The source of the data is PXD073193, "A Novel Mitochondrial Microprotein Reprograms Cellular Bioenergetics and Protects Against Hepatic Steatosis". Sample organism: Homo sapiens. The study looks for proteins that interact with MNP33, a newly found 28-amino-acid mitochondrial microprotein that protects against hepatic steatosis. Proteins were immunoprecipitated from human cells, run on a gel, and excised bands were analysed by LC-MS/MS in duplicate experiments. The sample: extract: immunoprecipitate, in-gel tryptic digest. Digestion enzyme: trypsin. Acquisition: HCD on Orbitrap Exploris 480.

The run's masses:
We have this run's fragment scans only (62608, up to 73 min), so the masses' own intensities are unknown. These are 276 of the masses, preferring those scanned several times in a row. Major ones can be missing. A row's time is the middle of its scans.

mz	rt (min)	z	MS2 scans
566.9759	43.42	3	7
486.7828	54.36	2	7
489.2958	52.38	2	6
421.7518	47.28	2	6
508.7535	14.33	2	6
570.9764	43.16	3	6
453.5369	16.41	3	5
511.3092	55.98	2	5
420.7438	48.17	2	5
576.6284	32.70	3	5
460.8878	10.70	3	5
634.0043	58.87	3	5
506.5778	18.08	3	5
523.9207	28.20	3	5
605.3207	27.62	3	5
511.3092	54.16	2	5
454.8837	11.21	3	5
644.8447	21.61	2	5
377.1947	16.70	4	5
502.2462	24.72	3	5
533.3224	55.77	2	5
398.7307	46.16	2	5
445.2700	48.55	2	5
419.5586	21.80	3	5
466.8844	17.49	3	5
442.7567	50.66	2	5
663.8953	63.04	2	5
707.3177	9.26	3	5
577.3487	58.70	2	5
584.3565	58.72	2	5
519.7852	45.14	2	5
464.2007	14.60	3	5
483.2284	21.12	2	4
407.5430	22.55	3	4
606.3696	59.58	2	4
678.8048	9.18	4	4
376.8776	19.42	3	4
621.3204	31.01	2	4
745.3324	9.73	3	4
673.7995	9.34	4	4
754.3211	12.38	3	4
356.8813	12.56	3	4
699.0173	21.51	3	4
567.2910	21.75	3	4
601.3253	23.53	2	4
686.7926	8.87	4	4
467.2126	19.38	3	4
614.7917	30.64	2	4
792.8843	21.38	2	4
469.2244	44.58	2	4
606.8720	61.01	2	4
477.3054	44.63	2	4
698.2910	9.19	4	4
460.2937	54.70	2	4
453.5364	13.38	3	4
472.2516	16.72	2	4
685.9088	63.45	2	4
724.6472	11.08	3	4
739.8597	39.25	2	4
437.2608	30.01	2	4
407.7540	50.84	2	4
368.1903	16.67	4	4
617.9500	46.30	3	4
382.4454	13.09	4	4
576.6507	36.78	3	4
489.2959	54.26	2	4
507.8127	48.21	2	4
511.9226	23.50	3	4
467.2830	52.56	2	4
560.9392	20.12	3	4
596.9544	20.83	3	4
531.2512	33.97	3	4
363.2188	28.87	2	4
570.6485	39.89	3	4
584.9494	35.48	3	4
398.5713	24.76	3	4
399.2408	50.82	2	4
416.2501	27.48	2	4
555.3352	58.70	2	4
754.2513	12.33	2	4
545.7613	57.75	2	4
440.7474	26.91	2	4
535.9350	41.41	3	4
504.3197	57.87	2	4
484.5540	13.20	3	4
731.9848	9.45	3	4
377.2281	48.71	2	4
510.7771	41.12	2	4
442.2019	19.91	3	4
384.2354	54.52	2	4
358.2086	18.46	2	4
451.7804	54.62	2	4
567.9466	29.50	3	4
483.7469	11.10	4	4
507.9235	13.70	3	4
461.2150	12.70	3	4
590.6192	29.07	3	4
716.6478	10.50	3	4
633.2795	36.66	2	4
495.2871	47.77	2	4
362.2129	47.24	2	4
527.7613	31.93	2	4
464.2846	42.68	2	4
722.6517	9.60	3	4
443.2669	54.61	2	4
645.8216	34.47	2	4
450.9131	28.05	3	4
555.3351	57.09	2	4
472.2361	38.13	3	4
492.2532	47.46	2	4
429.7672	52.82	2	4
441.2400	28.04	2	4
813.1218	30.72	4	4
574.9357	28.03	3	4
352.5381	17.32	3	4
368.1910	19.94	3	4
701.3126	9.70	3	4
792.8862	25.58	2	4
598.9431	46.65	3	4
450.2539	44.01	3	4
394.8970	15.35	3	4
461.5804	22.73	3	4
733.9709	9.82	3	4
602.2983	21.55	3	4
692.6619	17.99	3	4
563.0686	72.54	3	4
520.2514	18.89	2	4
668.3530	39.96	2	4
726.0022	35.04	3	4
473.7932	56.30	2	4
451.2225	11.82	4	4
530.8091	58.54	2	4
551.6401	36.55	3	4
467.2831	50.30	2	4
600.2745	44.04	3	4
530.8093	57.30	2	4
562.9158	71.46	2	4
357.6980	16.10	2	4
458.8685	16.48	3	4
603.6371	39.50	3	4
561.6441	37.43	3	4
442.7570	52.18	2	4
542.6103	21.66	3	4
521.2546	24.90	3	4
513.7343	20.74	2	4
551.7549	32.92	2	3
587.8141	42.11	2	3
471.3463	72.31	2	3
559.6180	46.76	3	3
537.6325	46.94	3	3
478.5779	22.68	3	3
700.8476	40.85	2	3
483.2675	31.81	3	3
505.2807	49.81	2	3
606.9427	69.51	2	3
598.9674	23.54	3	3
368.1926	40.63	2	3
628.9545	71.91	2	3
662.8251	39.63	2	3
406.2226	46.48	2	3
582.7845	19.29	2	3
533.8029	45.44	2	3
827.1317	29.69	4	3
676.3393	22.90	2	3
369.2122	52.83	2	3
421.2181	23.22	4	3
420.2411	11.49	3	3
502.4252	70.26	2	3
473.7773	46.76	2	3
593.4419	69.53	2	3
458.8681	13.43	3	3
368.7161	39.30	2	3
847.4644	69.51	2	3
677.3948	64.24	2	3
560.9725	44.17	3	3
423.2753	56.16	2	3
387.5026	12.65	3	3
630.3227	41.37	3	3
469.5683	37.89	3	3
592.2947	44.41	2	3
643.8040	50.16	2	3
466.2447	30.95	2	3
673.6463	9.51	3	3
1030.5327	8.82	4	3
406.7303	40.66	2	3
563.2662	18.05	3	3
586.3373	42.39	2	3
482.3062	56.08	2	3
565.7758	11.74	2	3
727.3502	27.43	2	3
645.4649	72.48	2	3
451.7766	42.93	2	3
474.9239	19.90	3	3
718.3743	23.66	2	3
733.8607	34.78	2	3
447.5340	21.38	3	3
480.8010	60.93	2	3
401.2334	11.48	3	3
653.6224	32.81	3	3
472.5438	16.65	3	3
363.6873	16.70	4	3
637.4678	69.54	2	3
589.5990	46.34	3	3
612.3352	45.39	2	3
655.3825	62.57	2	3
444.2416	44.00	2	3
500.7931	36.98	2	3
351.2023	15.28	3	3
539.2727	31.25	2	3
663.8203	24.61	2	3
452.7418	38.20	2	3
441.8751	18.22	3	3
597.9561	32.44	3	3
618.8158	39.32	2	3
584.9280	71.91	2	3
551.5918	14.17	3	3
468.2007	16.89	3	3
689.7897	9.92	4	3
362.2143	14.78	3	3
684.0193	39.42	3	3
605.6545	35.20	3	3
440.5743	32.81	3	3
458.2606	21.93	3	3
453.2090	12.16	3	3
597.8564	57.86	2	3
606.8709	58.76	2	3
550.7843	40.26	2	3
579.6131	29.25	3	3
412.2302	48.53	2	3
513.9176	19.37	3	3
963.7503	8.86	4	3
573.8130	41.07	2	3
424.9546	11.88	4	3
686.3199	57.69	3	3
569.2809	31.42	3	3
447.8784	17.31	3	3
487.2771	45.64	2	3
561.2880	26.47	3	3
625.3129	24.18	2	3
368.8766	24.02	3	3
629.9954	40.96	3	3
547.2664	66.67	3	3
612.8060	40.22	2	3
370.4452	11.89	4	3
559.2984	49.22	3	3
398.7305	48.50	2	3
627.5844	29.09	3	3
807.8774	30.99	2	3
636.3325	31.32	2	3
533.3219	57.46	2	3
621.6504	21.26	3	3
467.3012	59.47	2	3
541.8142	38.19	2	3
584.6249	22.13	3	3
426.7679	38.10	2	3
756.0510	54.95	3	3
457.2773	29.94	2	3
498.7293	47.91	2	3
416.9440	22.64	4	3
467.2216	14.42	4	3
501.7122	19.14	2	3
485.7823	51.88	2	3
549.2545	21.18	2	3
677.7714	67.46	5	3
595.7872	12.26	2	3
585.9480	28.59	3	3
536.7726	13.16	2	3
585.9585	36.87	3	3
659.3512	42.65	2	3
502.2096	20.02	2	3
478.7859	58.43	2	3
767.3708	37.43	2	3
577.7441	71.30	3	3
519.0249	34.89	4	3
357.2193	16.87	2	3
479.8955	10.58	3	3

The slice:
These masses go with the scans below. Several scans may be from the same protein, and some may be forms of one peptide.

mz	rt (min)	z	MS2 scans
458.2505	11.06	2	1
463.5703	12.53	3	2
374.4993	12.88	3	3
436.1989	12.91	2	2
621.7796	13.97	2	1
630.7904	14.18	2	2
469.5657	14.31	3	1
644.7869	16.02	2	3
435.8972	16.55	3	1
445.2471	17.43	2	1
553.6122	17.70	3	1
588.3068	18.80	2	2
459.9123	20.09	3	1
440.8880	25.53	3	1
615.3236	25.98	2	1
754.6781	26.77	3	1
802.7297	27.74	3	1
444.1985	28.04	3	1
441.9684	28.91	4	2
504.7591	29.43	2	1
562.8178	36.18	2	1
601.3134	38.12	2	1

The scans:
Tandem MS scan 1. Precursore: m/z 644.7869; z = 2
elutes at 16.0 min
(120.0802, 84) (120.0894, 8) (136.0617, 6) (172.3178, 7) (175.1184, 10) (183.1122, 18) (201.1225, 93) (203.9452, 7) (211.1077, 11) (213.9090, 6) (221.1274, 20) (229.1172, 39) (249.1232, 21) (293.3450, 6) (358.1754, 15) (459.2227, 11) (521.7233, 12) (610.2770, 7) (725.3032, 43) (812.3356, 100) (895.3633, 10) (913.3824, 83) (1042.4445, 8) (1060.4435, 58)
Top candidate: EVFTSS[Formyl]SSSSSR, fair
Fragment ions: 175.1184 [y1], 610.2770 [y6], 725.3032 [y7], 812.3356 [y8], 913.3824 [y9], 1060.4435 [y10], 229.1172 [b2], 895.3633 [y9-H2O], 1042.4445 [y10-H2O], 521.7233 [y10-H2O++], 211.1077 [b2-H2O], 358.1754 [b3-H2O], 459.2227 [b4-H2O], 201.1225 [a2], 221.1274 [FT-CO internal], 249.1232 [FT internal], 120.0802 [imm F]

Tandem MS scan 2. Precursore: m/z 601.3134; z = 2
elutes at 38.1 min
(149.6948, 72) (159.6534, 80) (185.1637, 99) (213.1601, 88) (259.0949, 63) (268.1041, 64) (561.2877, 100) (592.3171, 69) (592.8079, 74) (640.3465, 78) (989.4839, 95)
Top candidate: none found

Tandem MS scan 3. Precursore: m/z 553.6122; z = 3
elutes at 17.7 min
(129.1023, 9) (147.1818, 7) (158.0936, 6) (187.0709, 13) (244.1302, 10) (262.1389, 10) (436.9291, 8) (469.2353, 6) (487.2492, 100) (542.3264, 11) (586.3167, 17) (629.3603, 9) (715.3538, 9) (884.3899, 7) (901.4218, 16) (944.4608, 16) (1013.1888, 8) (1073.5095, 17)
Top candidate: KAALSASEGEEVPQDK, good
Fragment ions: 262.1389 [y2], 487.2492 [y4], 244.1302 [y4++], 586.3167 [y5], 715.3538 [y6], 901.4218 [y8], 542.3264 [b6], 629.3603 [b7], 944.4608 [b10], 1073.5095 [b11], 129.1023 [y1-H2O], 469.2353 [y4-H2O], 884.3899 [y8-NH3], 187.0709 [EG internal]

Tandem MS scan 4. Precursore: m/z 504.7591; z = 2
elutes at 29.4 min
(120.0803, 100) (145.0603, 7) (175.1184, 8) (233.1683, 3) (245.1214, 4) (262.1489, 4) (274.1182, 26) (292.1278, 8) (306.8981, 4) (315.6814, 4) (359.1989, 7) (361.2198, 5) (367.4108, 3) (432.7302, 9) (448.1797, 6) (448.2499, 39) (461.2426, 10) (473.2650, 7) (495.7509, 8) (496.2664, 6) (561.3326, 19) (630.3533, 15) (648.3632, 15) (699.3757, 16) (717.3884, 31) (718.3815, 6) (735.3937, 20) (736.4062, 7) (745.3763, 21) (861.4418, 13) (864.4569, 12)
Top candidate: SGFSS[Dehydrated]ISVSR, tentative; or SGFS[Dehydrated]SISVSR, speculative
Fragment ions for the leading candidate: 175.1184 [y1], 262.1489 [y2], 361.2198 [y3], 448.2499 [y4], 561.3326 [y5], 630.3533 [y6], 315.6814 [y6++], 717.3884 [y7], 359.1989 [y7++], 864.4569 [y8], 432.7302 [y8++], 461.2426 [y9++], 145.0603 [b2], 292.1278 [b3], 448.1797 [b5], 245.1214 [y2-NH3], 699.3757 [y7-H2O], 274.1182 [b3-H2O], 495.7509 [precursor-H2O++], 120.0803 [imm F]

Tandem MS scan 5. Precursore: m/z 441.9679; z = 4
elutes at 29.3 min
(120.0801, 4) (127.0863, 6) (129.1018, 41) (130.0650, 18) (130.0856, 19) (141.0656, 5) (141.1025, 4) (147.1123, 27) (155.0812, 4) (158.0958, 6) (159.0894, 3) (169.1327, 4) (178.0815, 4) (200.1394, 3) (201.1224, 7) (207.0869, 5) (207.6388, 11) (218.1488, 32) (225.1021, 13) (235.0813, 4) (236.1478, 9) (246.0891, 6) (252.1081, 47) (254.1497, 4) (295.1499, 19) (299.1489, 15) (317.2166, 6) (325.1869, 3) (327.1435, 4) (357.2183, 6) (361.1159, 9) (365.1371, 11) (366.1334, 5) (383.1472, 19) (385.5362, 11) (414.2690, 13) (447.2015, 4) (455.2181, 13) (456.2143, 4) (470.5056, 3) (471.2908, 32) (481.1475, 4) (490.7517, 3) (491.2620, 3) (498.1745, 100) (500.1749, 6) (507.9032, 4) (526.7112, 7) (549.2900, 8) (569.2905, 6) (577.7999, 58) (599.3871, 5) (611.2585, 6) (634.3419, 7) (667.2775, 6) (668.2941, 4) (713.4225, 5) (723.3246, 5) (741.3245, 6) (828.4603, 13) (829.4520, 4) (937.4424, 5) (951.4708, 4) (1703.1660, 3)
Top candidate: HNMDIGT[Dehydrated]WDNKGPVAK, good
Fragment ions: 147.1123 [y1], 218.1488 [y2], 317.2166 [y3], 414.2690 [y4], 207.6388 [y4++], 471.2908 [y5], 236.1478 [y5++], 599.3871 [y6], 713.4225 [y7], 357.2183 [y7++], 828.4603 [y8], 549.2900 [y10++], 577.7999 [y11++], 385.5362 [y11+++], 634.3419 [y12++], 252.1081 [b2], 383.1472 [b3], 498.1745 [b4], 611.2585 [b5], 526.7112 [b9++], 129.1018 [y1-H2O], 130.0856 [y1-NH3], 200.1394 [y2-H2O], 201.1224 [y2-NH3], 569.2905 [y11-NH3++], 235.0813 [b2-NH3], 365.1371 [b3-H2O], 481.1475 [b4-NH3], 127.0863 [GP-CO internal], 141.0656 [GT[Dehydrated] internal], 155.0812 [GP internal], 246.0891 [NM internal], 254.1497 [IGT[Dehydrated] internal], 325.1869 [GPVA internal], 327.1435 [GT[Dehydrated]W internal], 361.1159 [NMD internal], 159.0894 [imm W]

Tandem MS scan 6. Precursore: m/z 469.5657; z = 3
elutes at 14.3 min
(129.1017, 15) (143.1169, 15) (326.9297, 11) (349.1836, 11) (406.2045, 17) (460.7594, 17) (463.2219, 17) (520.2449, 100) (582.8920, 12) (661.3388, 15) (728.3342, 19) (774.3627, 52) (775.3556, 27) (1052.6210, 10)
Top candidate: KGSC[Carbamidomethyl]GIGGGIGGGSSR, good
Fragment ions: 349.1836 [y3], 406.2045 [y4], 463.2219 [y5], 520.2449 [y6], 774.3627 [b9]

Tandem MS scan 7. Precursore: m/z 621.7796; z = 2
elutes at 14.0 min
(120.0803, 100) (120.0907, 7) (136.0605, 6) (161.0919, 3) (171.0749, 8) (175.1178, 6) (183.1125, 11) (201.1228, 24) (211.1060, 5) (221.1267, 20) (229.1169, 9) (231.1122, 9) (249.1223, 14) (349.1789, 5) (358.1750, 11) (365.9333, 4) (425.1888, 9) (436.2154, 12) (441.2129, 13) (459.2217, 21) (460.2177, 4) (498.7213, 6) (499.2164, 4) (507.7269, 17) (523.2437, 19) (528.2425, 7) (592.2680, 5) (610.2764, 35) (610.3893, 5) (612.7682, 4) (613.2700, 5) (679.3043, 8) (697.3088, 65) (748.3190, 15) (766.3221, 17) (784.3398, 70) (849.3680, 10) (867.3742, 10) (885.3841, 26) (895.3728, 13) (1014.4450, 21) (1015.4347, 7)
Top candidate: EVFT[Dehydrated]SSSSSSSR, fair; or EVFTS[Dehydrated]SSSSSSR, speculative
Fragment ions for the leading candidate: 175.1178 [y1], 349.1789 [y3], 436.2154 [y4], 523.2437 [y5], 610.2764 [y6], 697.3088 [y7], 784.3398 [y8], 867.3742 [y9], 1014.4450 [y10], 507.7269 [y10++], 229.1169 [b2], 459.2217 [b4], 592.2680 [y6-H2O], 679.3043 [y7-H2O], 766.3221 [y8-H2O], 849.3680 [y9-H2O], 425.1888 [y9-H2O++], 498.7213 [y10-H2O++], 499.2164 [y10-NH3++], 211.1060 [b2-H2O], 358.1750 [b3-H2O], 441.2129 [b4-H2O], 528.2425 [b5-H2O], 201.1228 [a2], 612.7682 [precursor-H2O++], 613.2700 [precursor-NH3++], 171.0749 [T[Dehydrated]S internal], 231.1122 [FT[Dehydrated] internal], 120.0803 [imm F]

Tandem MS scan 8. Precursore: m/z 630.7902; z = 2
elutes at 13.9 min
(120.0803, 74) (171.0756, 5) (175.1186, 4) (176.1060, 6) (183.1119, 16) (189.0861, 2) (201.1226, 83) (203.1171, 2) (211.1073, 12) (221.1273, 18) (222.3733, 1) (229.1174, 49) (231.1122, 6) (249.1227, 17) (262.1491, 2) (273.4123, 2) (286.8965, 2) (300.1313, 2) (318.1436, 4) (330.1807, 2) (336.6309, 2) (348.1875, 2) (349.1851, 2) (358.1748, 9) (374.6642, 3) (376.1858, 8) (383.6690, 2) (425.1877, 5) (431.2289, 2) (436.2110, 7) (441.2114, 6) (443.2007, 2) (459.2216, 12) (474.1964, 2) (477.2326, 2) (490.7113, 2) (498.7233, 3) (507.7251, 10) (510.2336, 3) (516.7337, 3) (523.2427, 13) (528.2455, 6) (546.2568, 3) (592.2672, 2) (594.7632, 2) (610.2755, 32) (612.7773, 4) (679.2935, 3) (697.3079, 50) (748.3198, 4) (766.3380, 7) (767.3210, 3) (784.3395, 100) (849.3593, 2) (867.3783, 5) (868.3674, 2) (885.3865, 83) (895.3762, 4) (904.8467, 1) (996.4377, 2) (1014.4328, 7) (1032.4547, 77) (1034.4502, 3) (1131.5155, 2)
Top candidate: EVFTSSSSSSSR, firm
Fragment ions: 175.1186 [y1], 262.1491 [y2], 349.1851 [y3], 436.2110 [y4], 523.2427 [y5], 610.2755 [y6], 697.3079 [y7], 784.3395 [y8], 885.3865 [y9], 443.2007 [y9++], 1032.4547 [y10], 516.7337 [y10++], 1131.5155 [y11], 229.1174 [b2], 376.1858 [b3], 477.2326 [b4], 592.2672 [y6-H2O], 679.2935 [y7-H2O], 766.3380 [y8-H2O], 767.3210 [y8-NH3], 383.6690 [y8-H2O++], 867.3783 [y9-H2O], 868.3674 [y9-NH3], 1014.4328 [y10-H2O], 507.7251 [y10-H2O++], 211.1073 [b2-H2O], 358.1748 [b3-H2O], 459.2216 [b4-H2O], 546.2568 [b5-H2O], 201.1226 [a2], 348.1875 [a3], 171.0756 [TS-H2O internal], 189.0861 [TS internal], 221.1273 [FT-CO internal], 231.1122 [FT-H2O internal], 249.1227 [FT internal], 120.0803 [imm F]

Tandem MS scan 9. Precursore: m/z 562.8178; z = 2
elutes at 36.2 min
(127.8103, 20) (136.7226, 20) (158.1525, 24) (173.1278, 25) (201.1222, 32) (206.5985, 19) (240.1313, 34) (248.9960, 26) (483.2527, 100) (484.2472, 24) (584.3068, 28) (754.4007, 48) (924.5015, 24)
Top candidate: ISGLGLTPE[Dehydrated]QK, tentative
Fragment ions: 483.2527 [y4], 584.3068 [y5], 754.4007 [y7], 924.5015 [y9], 201.1222 [b2], 240.1313 [b3-H2O], 173.1278 [a2]

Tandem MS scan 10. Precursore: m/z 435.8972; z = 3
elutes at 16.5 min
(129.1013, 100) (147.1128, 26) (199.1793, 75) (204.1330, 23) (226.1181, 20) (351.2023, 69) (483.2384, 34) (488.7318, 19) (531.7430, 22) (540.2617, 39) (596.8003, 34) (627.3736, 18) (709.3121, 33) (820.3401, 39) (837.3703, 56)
Top candidate: ILNKQQDDFGK, firm
Fragment ions: 147.1128 [y1], 204.1330 [y2], 351.2023 [y3], 709.3121 [y6], 837.3703 [y7], 483.2384 [y8++], 540.2617 [y9++], 596.8003 [y10++], 129.1013 [y1-H2O], 820.3401 [y7-NH3], 531.7430 [y9-NH3++], 199.1793 [a2]

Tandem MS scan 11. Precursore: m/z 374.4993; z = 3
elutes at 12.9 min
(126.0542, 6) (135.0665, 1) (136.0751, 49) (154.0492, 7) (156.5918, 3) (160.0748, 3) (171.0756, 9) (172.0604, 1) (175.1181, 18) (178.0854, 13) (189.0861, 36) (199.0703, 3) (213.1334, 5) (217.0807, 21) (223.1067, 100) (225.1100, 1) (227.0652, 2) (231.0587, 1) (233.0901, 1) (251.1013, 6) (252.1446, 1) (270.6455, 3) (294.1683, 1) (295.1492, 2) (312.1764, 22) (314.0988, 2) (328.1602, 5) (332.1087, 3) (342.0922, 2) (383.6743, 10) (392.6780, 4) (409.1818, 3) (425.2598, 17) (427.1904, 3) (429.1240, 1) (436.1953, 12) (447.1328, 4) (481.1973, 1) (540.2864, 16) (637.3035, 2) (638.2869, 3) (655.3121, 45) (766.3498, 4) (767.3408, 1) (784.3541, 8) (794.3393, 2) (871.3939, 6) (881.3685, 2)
Top candidate: SYSEDDIHR, firm
Fragment ions: 175.1181 [y1], 312.1764 [y2], 156.5918 [y2++], 425.2598 [y3], 213.1334 [y3++], 540.2864 [y4], 270.6455 [y4++], 655.3121 [y5], 328.1602 [y5++], 784.3541 [y6], 392.6780 [y6++], 871.3939 [y7], 436.1953 [y7++], 251.1013 [b2], 294.1683 [y2-H2O], 295.1492 [y2-NH3], 637.3035 [y5-H2O], 638.2869 [y5-NH3], 766.3498 [y6-H2O], 383.6743 [y6-H2O++], 427.1904 [y7-H2O++], 233.0901 [b2-H2O], 223.1067 [a2], 189.0861 [SE-CO internal], 199.0703 [SE-H2O internal], 217.0807 [SE internal], 231.0587 [DD internal], 314.0988 [SED-H2O internal], 332.1087 [SED internal], 447.1328 [SEDD internal], 136.0751 [imm Y]

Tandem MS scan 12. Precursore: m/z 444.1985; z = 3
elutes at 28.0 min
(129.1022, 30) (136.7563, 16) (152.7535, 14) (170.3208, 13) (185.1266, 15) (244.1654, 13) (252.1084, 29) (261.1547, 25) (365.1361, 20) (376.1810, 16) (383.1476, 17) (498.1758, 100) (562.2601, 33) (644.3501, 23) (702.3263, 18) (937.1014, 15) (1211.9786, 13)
Relative to scan 5, this peptide measures about 434.27 Da lighter. The peaks in common include scan 5's b2, b3 and b4.
Top candidate: HNMDIGTWDNK, firm
Fragment ions: 261.1547 [y2], 376.1810 [y3], 562.2601 [y4], 252.1084 [b2], 383.1476 [b3], 498.1758 [b4], 129.1022 [y1-H2O], 365.1361 [b3-H2O]

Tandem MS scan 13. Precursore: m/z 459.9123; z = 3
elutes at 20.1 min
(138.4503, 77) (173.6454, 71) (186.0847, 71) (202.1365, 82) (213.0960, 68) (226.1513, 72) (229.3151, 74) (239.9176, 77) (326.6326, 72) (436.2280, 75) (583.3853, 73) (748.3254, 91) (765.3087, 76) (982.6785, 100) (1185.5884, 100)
Top candidate: KPGFSPRGGGFGGR picked at isotope +1, speculative
Fragment ions: 436.2280 [y4], 226.1513 [b2], 1185.5884 [b13-NH3]

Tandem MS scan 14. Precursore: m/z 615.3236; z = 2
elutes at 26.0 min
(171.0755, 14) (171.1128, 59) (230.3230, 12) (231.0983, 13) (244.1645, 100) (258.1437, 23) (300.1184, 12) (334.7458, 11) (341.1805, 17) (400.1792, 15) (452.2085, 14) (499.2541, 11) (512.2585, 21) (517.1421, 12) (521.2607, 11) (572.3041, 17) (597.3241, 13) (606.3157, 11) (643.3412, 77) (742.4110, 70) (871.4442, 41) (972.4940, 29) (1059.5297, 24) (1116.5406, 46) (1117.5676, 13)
Top candidate: LGSTEVAS[Formyl]NVPK, good
Fragment ions: 244.1645 [y2], 572.3041 [y5], 643.3412 [y6], 742.4110 [y7], 871.4442 [y8], 972.4940 [y9], 1059.5297 [y10], 1116.5406 [y11], 171.1128 [b2], 258.1437 [b3], 521.2607 [y10-H2O++], 341.1805 [b4-H2O], 606.3157 [precursor-H2O++], 231.0983 [TE internal], 400.1792 [VAS[Formyl]N internal]

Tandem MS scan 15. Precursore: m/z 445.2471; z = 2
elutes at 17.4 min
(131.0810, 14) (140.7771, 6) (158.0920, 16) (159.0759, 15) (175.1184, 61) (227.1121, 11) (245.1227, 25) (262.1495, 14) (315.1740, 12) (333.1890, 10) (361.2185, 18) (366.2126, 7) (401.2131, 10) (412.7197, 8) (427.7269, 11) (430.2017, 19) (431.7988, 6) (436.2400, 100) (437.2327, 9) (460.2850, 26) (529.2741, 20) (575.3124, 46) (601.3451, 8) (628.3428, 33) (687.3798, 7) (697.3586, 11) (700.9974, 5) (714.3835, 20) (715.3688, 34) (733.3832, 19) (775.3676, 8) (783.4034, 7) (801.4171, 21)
Top candidate: SARDVVSR, firm
Fragment ions: 175.1184 [y1], 262.1495 [y2], 361.2185 [y3], 460.2850 [y4], 575.3124 [y5], 366.2126 [y6++], 159.0759 [b2], 315.1740 [b3], 430.2017 [b4], 529.2741 [b5], 628.3428 [b6], 715.3688 [b7], 158.0920 [y1-NH3], 245.1227 [y2-NH3], 714.3835 [y6-NH3], 697.3586 [b7-H2O], 131.0810 [a2], 687.3798 [a7], 436.2400 [precursor-H2O++]

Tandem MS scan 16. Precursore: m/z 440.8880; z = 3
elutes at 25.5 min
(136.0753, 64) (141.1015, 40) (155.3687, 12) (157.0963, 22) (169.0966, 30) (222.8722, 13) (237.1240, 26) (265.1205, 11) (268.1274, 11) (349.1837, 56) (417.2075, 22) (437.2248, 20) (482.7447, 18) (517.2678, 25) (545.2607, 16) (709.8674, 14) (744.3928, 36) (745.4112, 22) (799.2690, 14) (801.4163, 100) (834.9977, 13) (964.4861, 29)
Top candidate: APSTYGGGLS[Dehydrated]VSSR, tentative
Fragment ions: 349.1837 [y3], 517.2678 [y5], 744.3928 [y8], 801.4163 [y9], 964.4861 [y10], 482.7447 [y10++], 417.2075 [y13+++], 169.0966 [b2], 141.1015 [a2], 136.0753 [imm Y]

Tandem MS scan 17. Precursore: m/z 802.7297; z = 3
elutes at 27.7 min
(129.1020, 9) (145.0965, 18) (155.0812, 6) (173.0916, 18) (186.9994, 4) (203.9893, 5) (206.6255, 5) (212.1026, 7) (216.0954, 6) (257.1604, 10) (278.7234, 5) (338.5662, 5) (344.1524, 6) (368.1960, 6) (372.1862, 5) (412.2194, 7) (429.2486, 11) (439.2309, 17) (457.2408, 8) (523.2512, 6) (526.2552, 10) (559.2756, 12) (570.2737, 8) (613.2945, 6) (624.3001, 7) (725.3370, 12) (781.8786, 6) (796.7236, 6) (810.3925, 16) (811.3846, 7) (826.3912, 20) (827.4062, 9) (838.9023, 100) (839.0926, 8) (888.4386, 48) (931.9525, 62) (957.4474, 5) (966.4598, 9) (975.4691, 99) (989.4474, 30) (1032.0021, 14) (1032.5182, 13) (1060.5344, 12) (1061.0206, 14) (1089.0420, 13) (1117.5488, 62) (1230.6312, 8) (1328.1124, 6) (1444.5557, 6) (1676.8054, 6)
Top candidate: ATGGGLSSVGGGSSTIKYTTTSSSSR, firm
Fragment ions: 523.2512 [y5], 624.3001 [y6], 725.3370 [y7], 826.3912 [y8], 989.4474 [y9], 1117.5488 [y10], 559.2756 [y10++], 1230.6312 [y11], 781.8786 [y15++], 810.3925 [y16++], 1676.8054 [y17], 838.9023 [y17++], 888.4386 [y18++], 931.9525 [y19++], 975.4691 [y20++], 1032.0021 [y21++], 1060.5344 [y22++], 1089.0420 [y23++], 173.0916 [b2], 344.1524 [b5], 457.2408 [b6], 966.4598 [y20-H2O++], 155.0812 [b2-H2O], 212.1026 [b3-H2O], 439.2309 [b6-H2O], 526.2552 [b7-H2O], 613.2945 [b8-H2O], 145.0965 [a2], 796.7236 [precursor-H2O+++], 216.0954 [TGG internal]

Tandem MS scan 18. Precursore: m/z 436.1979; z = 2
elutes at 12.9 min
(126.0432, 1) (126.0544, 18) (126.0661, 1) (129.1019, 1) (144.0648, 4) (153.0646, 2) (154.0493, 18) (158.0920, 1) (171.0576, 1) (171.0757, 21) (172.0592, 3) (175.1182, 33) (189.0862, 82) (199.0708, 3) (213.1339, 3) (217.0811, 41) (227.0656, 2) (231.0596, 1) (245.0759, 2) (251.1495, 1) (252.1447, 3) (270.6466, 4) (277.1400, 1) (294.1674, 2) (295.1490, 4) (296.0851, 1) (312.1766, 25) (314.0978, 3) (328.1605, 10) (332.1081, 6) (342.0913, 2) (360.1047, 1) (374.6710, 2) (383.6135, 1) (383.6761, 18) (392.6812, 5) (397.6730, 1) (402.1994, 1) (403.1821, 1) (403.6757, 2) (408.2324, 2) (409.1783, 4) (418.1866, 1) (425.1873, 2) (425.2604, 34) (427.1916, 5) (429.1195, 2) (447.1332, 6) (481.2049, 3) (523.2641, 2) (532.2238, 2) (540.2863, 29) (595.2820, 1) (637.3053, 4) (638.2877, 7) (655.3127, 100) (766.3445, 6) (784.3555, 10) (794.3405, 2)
Compared with scan 11, this peptide measures about 250.09 Da lighter. The peaks in common include scan 11's y2, y3, y4, y4++, y5, y5++, y6 and y6++.
Top candidate: SEDDIHR, firm
Fragment ions: 175.1182 [y1], 312.1766 [y2], 425.2604 [y3], 540.2863 [y4], 270.6466 [y4++], 655.3127 [y5], 328.1605 [y5++], 784.3555 [y6], 392.6812 [y6++], 217.0811 [b2], 332.1081 [b3], 447.1332 [b4], 158.0920 [y1-NH3], 294.1674 [y2-H2O], 295.1490 [y2-NH3], 408.2324 [y3-NH3], 523.2641 [y4-NH3], 637.3053 [y5-H2O], 638.2877 [y5-NH3], 766.3445 [y6-H2O], 383.6761 [y6-H2O++], 199.0708 [b2-H2O], 314.0978 [b3-H2O], 429.1195 [b4-H2O], 189.0862 [a2], 427.1916 [precursor-H2O++], 227.0656 [ED-H2O internal], 231.0596 [DD internal], 245.0759 [ED internal], 251.1495 [IH internal], 342.0913 [EDD-H2O internal], 360.1047 [EDD internal], 481.2049 [DDIH internal]

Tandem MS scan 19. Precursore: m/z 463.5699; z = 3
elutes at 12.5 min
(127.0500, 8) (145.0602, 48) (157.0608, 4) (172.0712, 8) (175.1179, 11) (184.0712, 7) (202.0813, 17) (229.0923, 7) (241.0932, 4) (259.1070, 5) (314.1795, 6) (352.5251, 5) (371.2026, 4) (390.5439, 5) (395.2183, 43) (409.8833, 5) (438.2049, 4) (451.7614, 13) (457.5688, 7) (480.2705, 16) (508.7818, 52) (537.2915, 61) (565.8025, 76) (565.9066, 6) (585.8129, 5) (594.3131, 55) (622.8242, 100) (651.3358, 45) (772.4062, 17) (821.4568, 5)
Top candidate: SGGEM[Oxidation]LKVGGS[Dehydrated]VNR, speculative; or SGGE[Dehydrated]M[Oxidation]LKVGGSVNR, speculative
Fragment ions for the leading candidate: 175.1179 [y1], 594.3131 [y11++], 622.8242 [y12++], 651.3358 [y13++], 145.0602 [b2], 202.0813 [b3], 371.2026 [y3-NH3], 127.0500 [b2-H2O], 184.0712 [b3-H2O], 457.5688 [precursor-H2O+++]

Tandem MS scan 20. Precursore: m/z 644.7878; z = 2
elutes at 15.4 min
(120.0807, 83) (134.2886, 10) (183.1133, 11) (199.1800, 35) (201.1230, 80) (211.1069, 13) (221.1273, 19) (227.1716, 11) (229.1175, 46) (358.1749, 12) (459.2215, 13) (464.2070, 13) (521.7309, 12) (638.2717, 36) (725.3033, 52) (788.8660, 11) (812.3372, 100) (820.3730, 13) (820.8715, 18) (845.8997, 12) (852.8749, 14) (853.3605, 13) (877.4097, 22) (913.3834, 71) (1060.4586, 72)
Top candidate: EVFTSSSSS[Formyl]SSR, speculative; or EVFTSSSSSS[Formyl]SR, speculative; or EVFTSSSSSSS[Formyl]R, speculative
Fragment ions for the leading candidate: 464.2070 [y4], 638.2717 [y6], 725.3033 [y7], 812.3372 [y8], 913.3834 [y9], 1060.4586 [y10], 229.1175 [b2], 211.1069 [b2-H2O], 358.1749 [b3-H2O], 459.2215 [b4-H2O], 201.1230 [a2], 120.0807 [imm F]

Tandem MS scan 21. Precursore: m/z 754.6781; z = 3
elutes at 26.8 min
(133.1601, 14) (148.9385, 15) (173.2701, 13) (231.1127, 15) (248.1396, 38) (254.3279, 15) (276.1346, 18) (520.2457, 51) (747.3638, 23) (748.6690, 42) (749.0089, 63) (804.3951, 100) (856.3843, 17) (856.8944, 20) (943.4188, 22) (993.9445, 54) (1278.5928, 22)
Top candidate: QFTSSSSMKGSC[Carbamidomethyl]GIGGGIGGGSSR, good
Fragment ions: 520.2457 [y6], 747.3638 [y9], 804.3951 [y10], 1278.5928 [y15], 856.3843 [y19++], 943.4188 [y21++], 993.9445 [y22++], 276.1346 [b2], 248.1396 [a2], 748.6690 [precursor-H2O+++], 749.0089 [precursor-NH3+++]

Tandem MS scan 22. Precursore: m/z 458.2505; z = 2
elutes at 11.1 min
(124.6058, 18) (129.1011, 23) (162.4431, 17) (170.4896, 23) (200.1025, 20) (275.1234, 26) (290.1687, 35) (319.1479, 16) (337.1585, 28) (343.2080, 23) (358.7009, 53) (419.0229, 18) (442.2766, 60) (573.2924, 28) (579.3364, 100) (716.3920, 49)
Top candidate: AQHHVAPR, firm
Fragment ions: 343.2080 [y3], 442.2766 [y4], 579.3364 [y5], 290.1687 [y5++], 716.3920 [y6], 358.7009 [y6++], 200.1025 [b2], 337.1585 [b3], 573.2924 [b5], 319.1479 [b3-H2O], 275.1234 [HH internal]

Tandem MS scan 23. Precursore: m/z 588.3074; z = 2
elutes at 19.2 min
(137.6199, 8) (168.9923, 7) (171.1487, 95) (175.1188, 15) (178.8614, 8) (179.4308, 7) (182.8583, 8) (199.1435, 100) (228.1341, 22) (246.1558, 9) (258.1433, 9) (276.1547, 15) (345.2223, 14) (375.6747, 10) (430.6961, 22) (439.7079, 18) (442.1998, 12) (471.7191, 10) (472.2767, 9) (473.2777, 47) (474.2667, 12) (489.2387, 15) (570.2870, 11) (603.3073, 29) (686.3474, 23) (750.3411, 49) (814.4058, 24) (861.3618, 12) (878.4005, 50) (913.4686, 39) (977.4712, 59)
Top candidate: VVVQM[Oxidation]EEVAR, firm
Fragment ions: 175.1188 [y1], 246.1558 [y2], 345.2223 [y3], 474.2667 [y4], 603.3073 [y5], 750.3411 [y6], 375.6747 [y6++], 878.4005 [y7], 439.7079 [y7++], 977.4712 [y8], 489.2387 [y8++], 199.1435 [b2], 686.3474 [y6-CH4SO], 814.4058 [y7-CH4SO], 430.6961 [y7-H2O++], 913.4686 [y8-CH4SO], 171.1487 [a2], 228.1341 [VQ internal]

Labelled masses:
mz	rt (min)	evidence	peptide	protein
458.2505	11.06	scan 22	AQHHVAPR	NCCRP1
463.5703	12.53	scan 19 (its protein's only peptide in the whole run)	SGGEM[Oxidation]LKVGGS[Dehydrated]VNR (only a guess)	HEATR5B, if the peptide is right (rests on one peptide)
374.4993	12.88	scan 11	SYSEDDIHR	YTHDF2 (or a close relative)
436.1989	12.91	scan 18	SEDDIHR	YTHDF2 (or a close relative)
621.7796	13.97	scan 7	EVFT[Dehydrated]SSSSSSSR (site uncertain)	KRT16 (or a close relative), a contaminant
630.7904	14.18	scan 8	EVFTSSSSSSSR	KRT16 (or a close relative), a contaminant
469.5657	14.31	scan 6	KGSC[Carbamidomethyl]GIGGGIGGGSSR	KRT16 (or a close relative), a contaminant
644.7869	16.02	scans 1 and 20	EVFTSS[Formyl]SSSSSR (uncertain)	KRT16 (or a close relative), a contaminant, if the peptide is right
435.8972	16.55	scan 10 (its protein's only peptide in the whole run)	ILNKQQDDFGK	TF of Bos taurus, a contaminant (rests on one peptide)
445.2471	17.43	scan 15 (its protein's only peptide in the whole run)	SARDVVSR	HEATR5B (rests on one peptide)
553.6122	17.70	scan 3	KAALSASEGEEVPQDK	AIFM1
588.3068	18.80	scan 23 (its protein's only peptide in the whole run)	VVVQM[Oxidation]EEVAR	MMP15 (rests on one peptide)
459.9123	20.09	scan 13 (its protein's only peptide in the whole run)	KPGFSPRGGGFGGR picked at isotope +1 (only a guess)	FBL, if the peptide is right (rests on one peptide)
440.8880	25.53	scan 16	APSTYGGGLS[Dehydrated]VSSR (only a guess)	KRT16 (or a close relative), a contaminant, if the peptide is right
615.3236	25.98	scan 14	LGSTEVAS[Formyl]NVPK	YTHDF2
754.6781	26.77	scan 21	QFTSSSSMKGSC[Carbamidomethyl]GIGGGIGGGSSR	KRT16 (or a close relative), a contaminant
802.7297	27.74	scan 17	ATGGGLSSVGGGSSTIKYTTTSSSSR	KRT6B (or a close relative), a contaminant
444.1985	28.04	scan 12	HNMDIGTWDNK	YTHDF2 (or a close relative)
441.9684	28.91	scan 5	HNMDIGT[Dehydrated]WDNKGPVAK	YTHDF2
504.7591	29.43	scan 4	SGFSS[Dehydrated]ISVSR (site uncertain)	KRT6B (or a close relative), a contaminant
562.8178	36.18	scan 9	ISGLGLTPE[Dehydrated]QK (only a guess)	AIFM1, if the peptide is right
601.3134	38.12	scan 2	not assigned	-

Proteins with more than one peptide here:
- Scans 4 and 17: 2 peptides of Keratin, type II cytoskeletal 6B (KRT6B, P04259), a common contaminant. These scans cover residues 31-40 and 534-559 of its 564 residues. 1 of the peptides could also come from a close relative.
- Scans 5, 11, 12, 14 and 18: 5 peptides of YTH domain-containing family protein 2 (YTHDF2, Q9Y5A9). These scans cover residues 194-205, 271-286 and 417-425 of its 579 residues. 3 of the peptides could also come from a close relative.
- Scans 6, 7, 8, 20 and 21: 3 peptides of Keratin, type I cytoskeletal 16 (KRT16, P08779), a common contaminant. These scans cover residues 7-30 and 442-453 of its 473 residues. 2 of the peptides could also come from a close relative. Scans 1 and 16 may belong here too.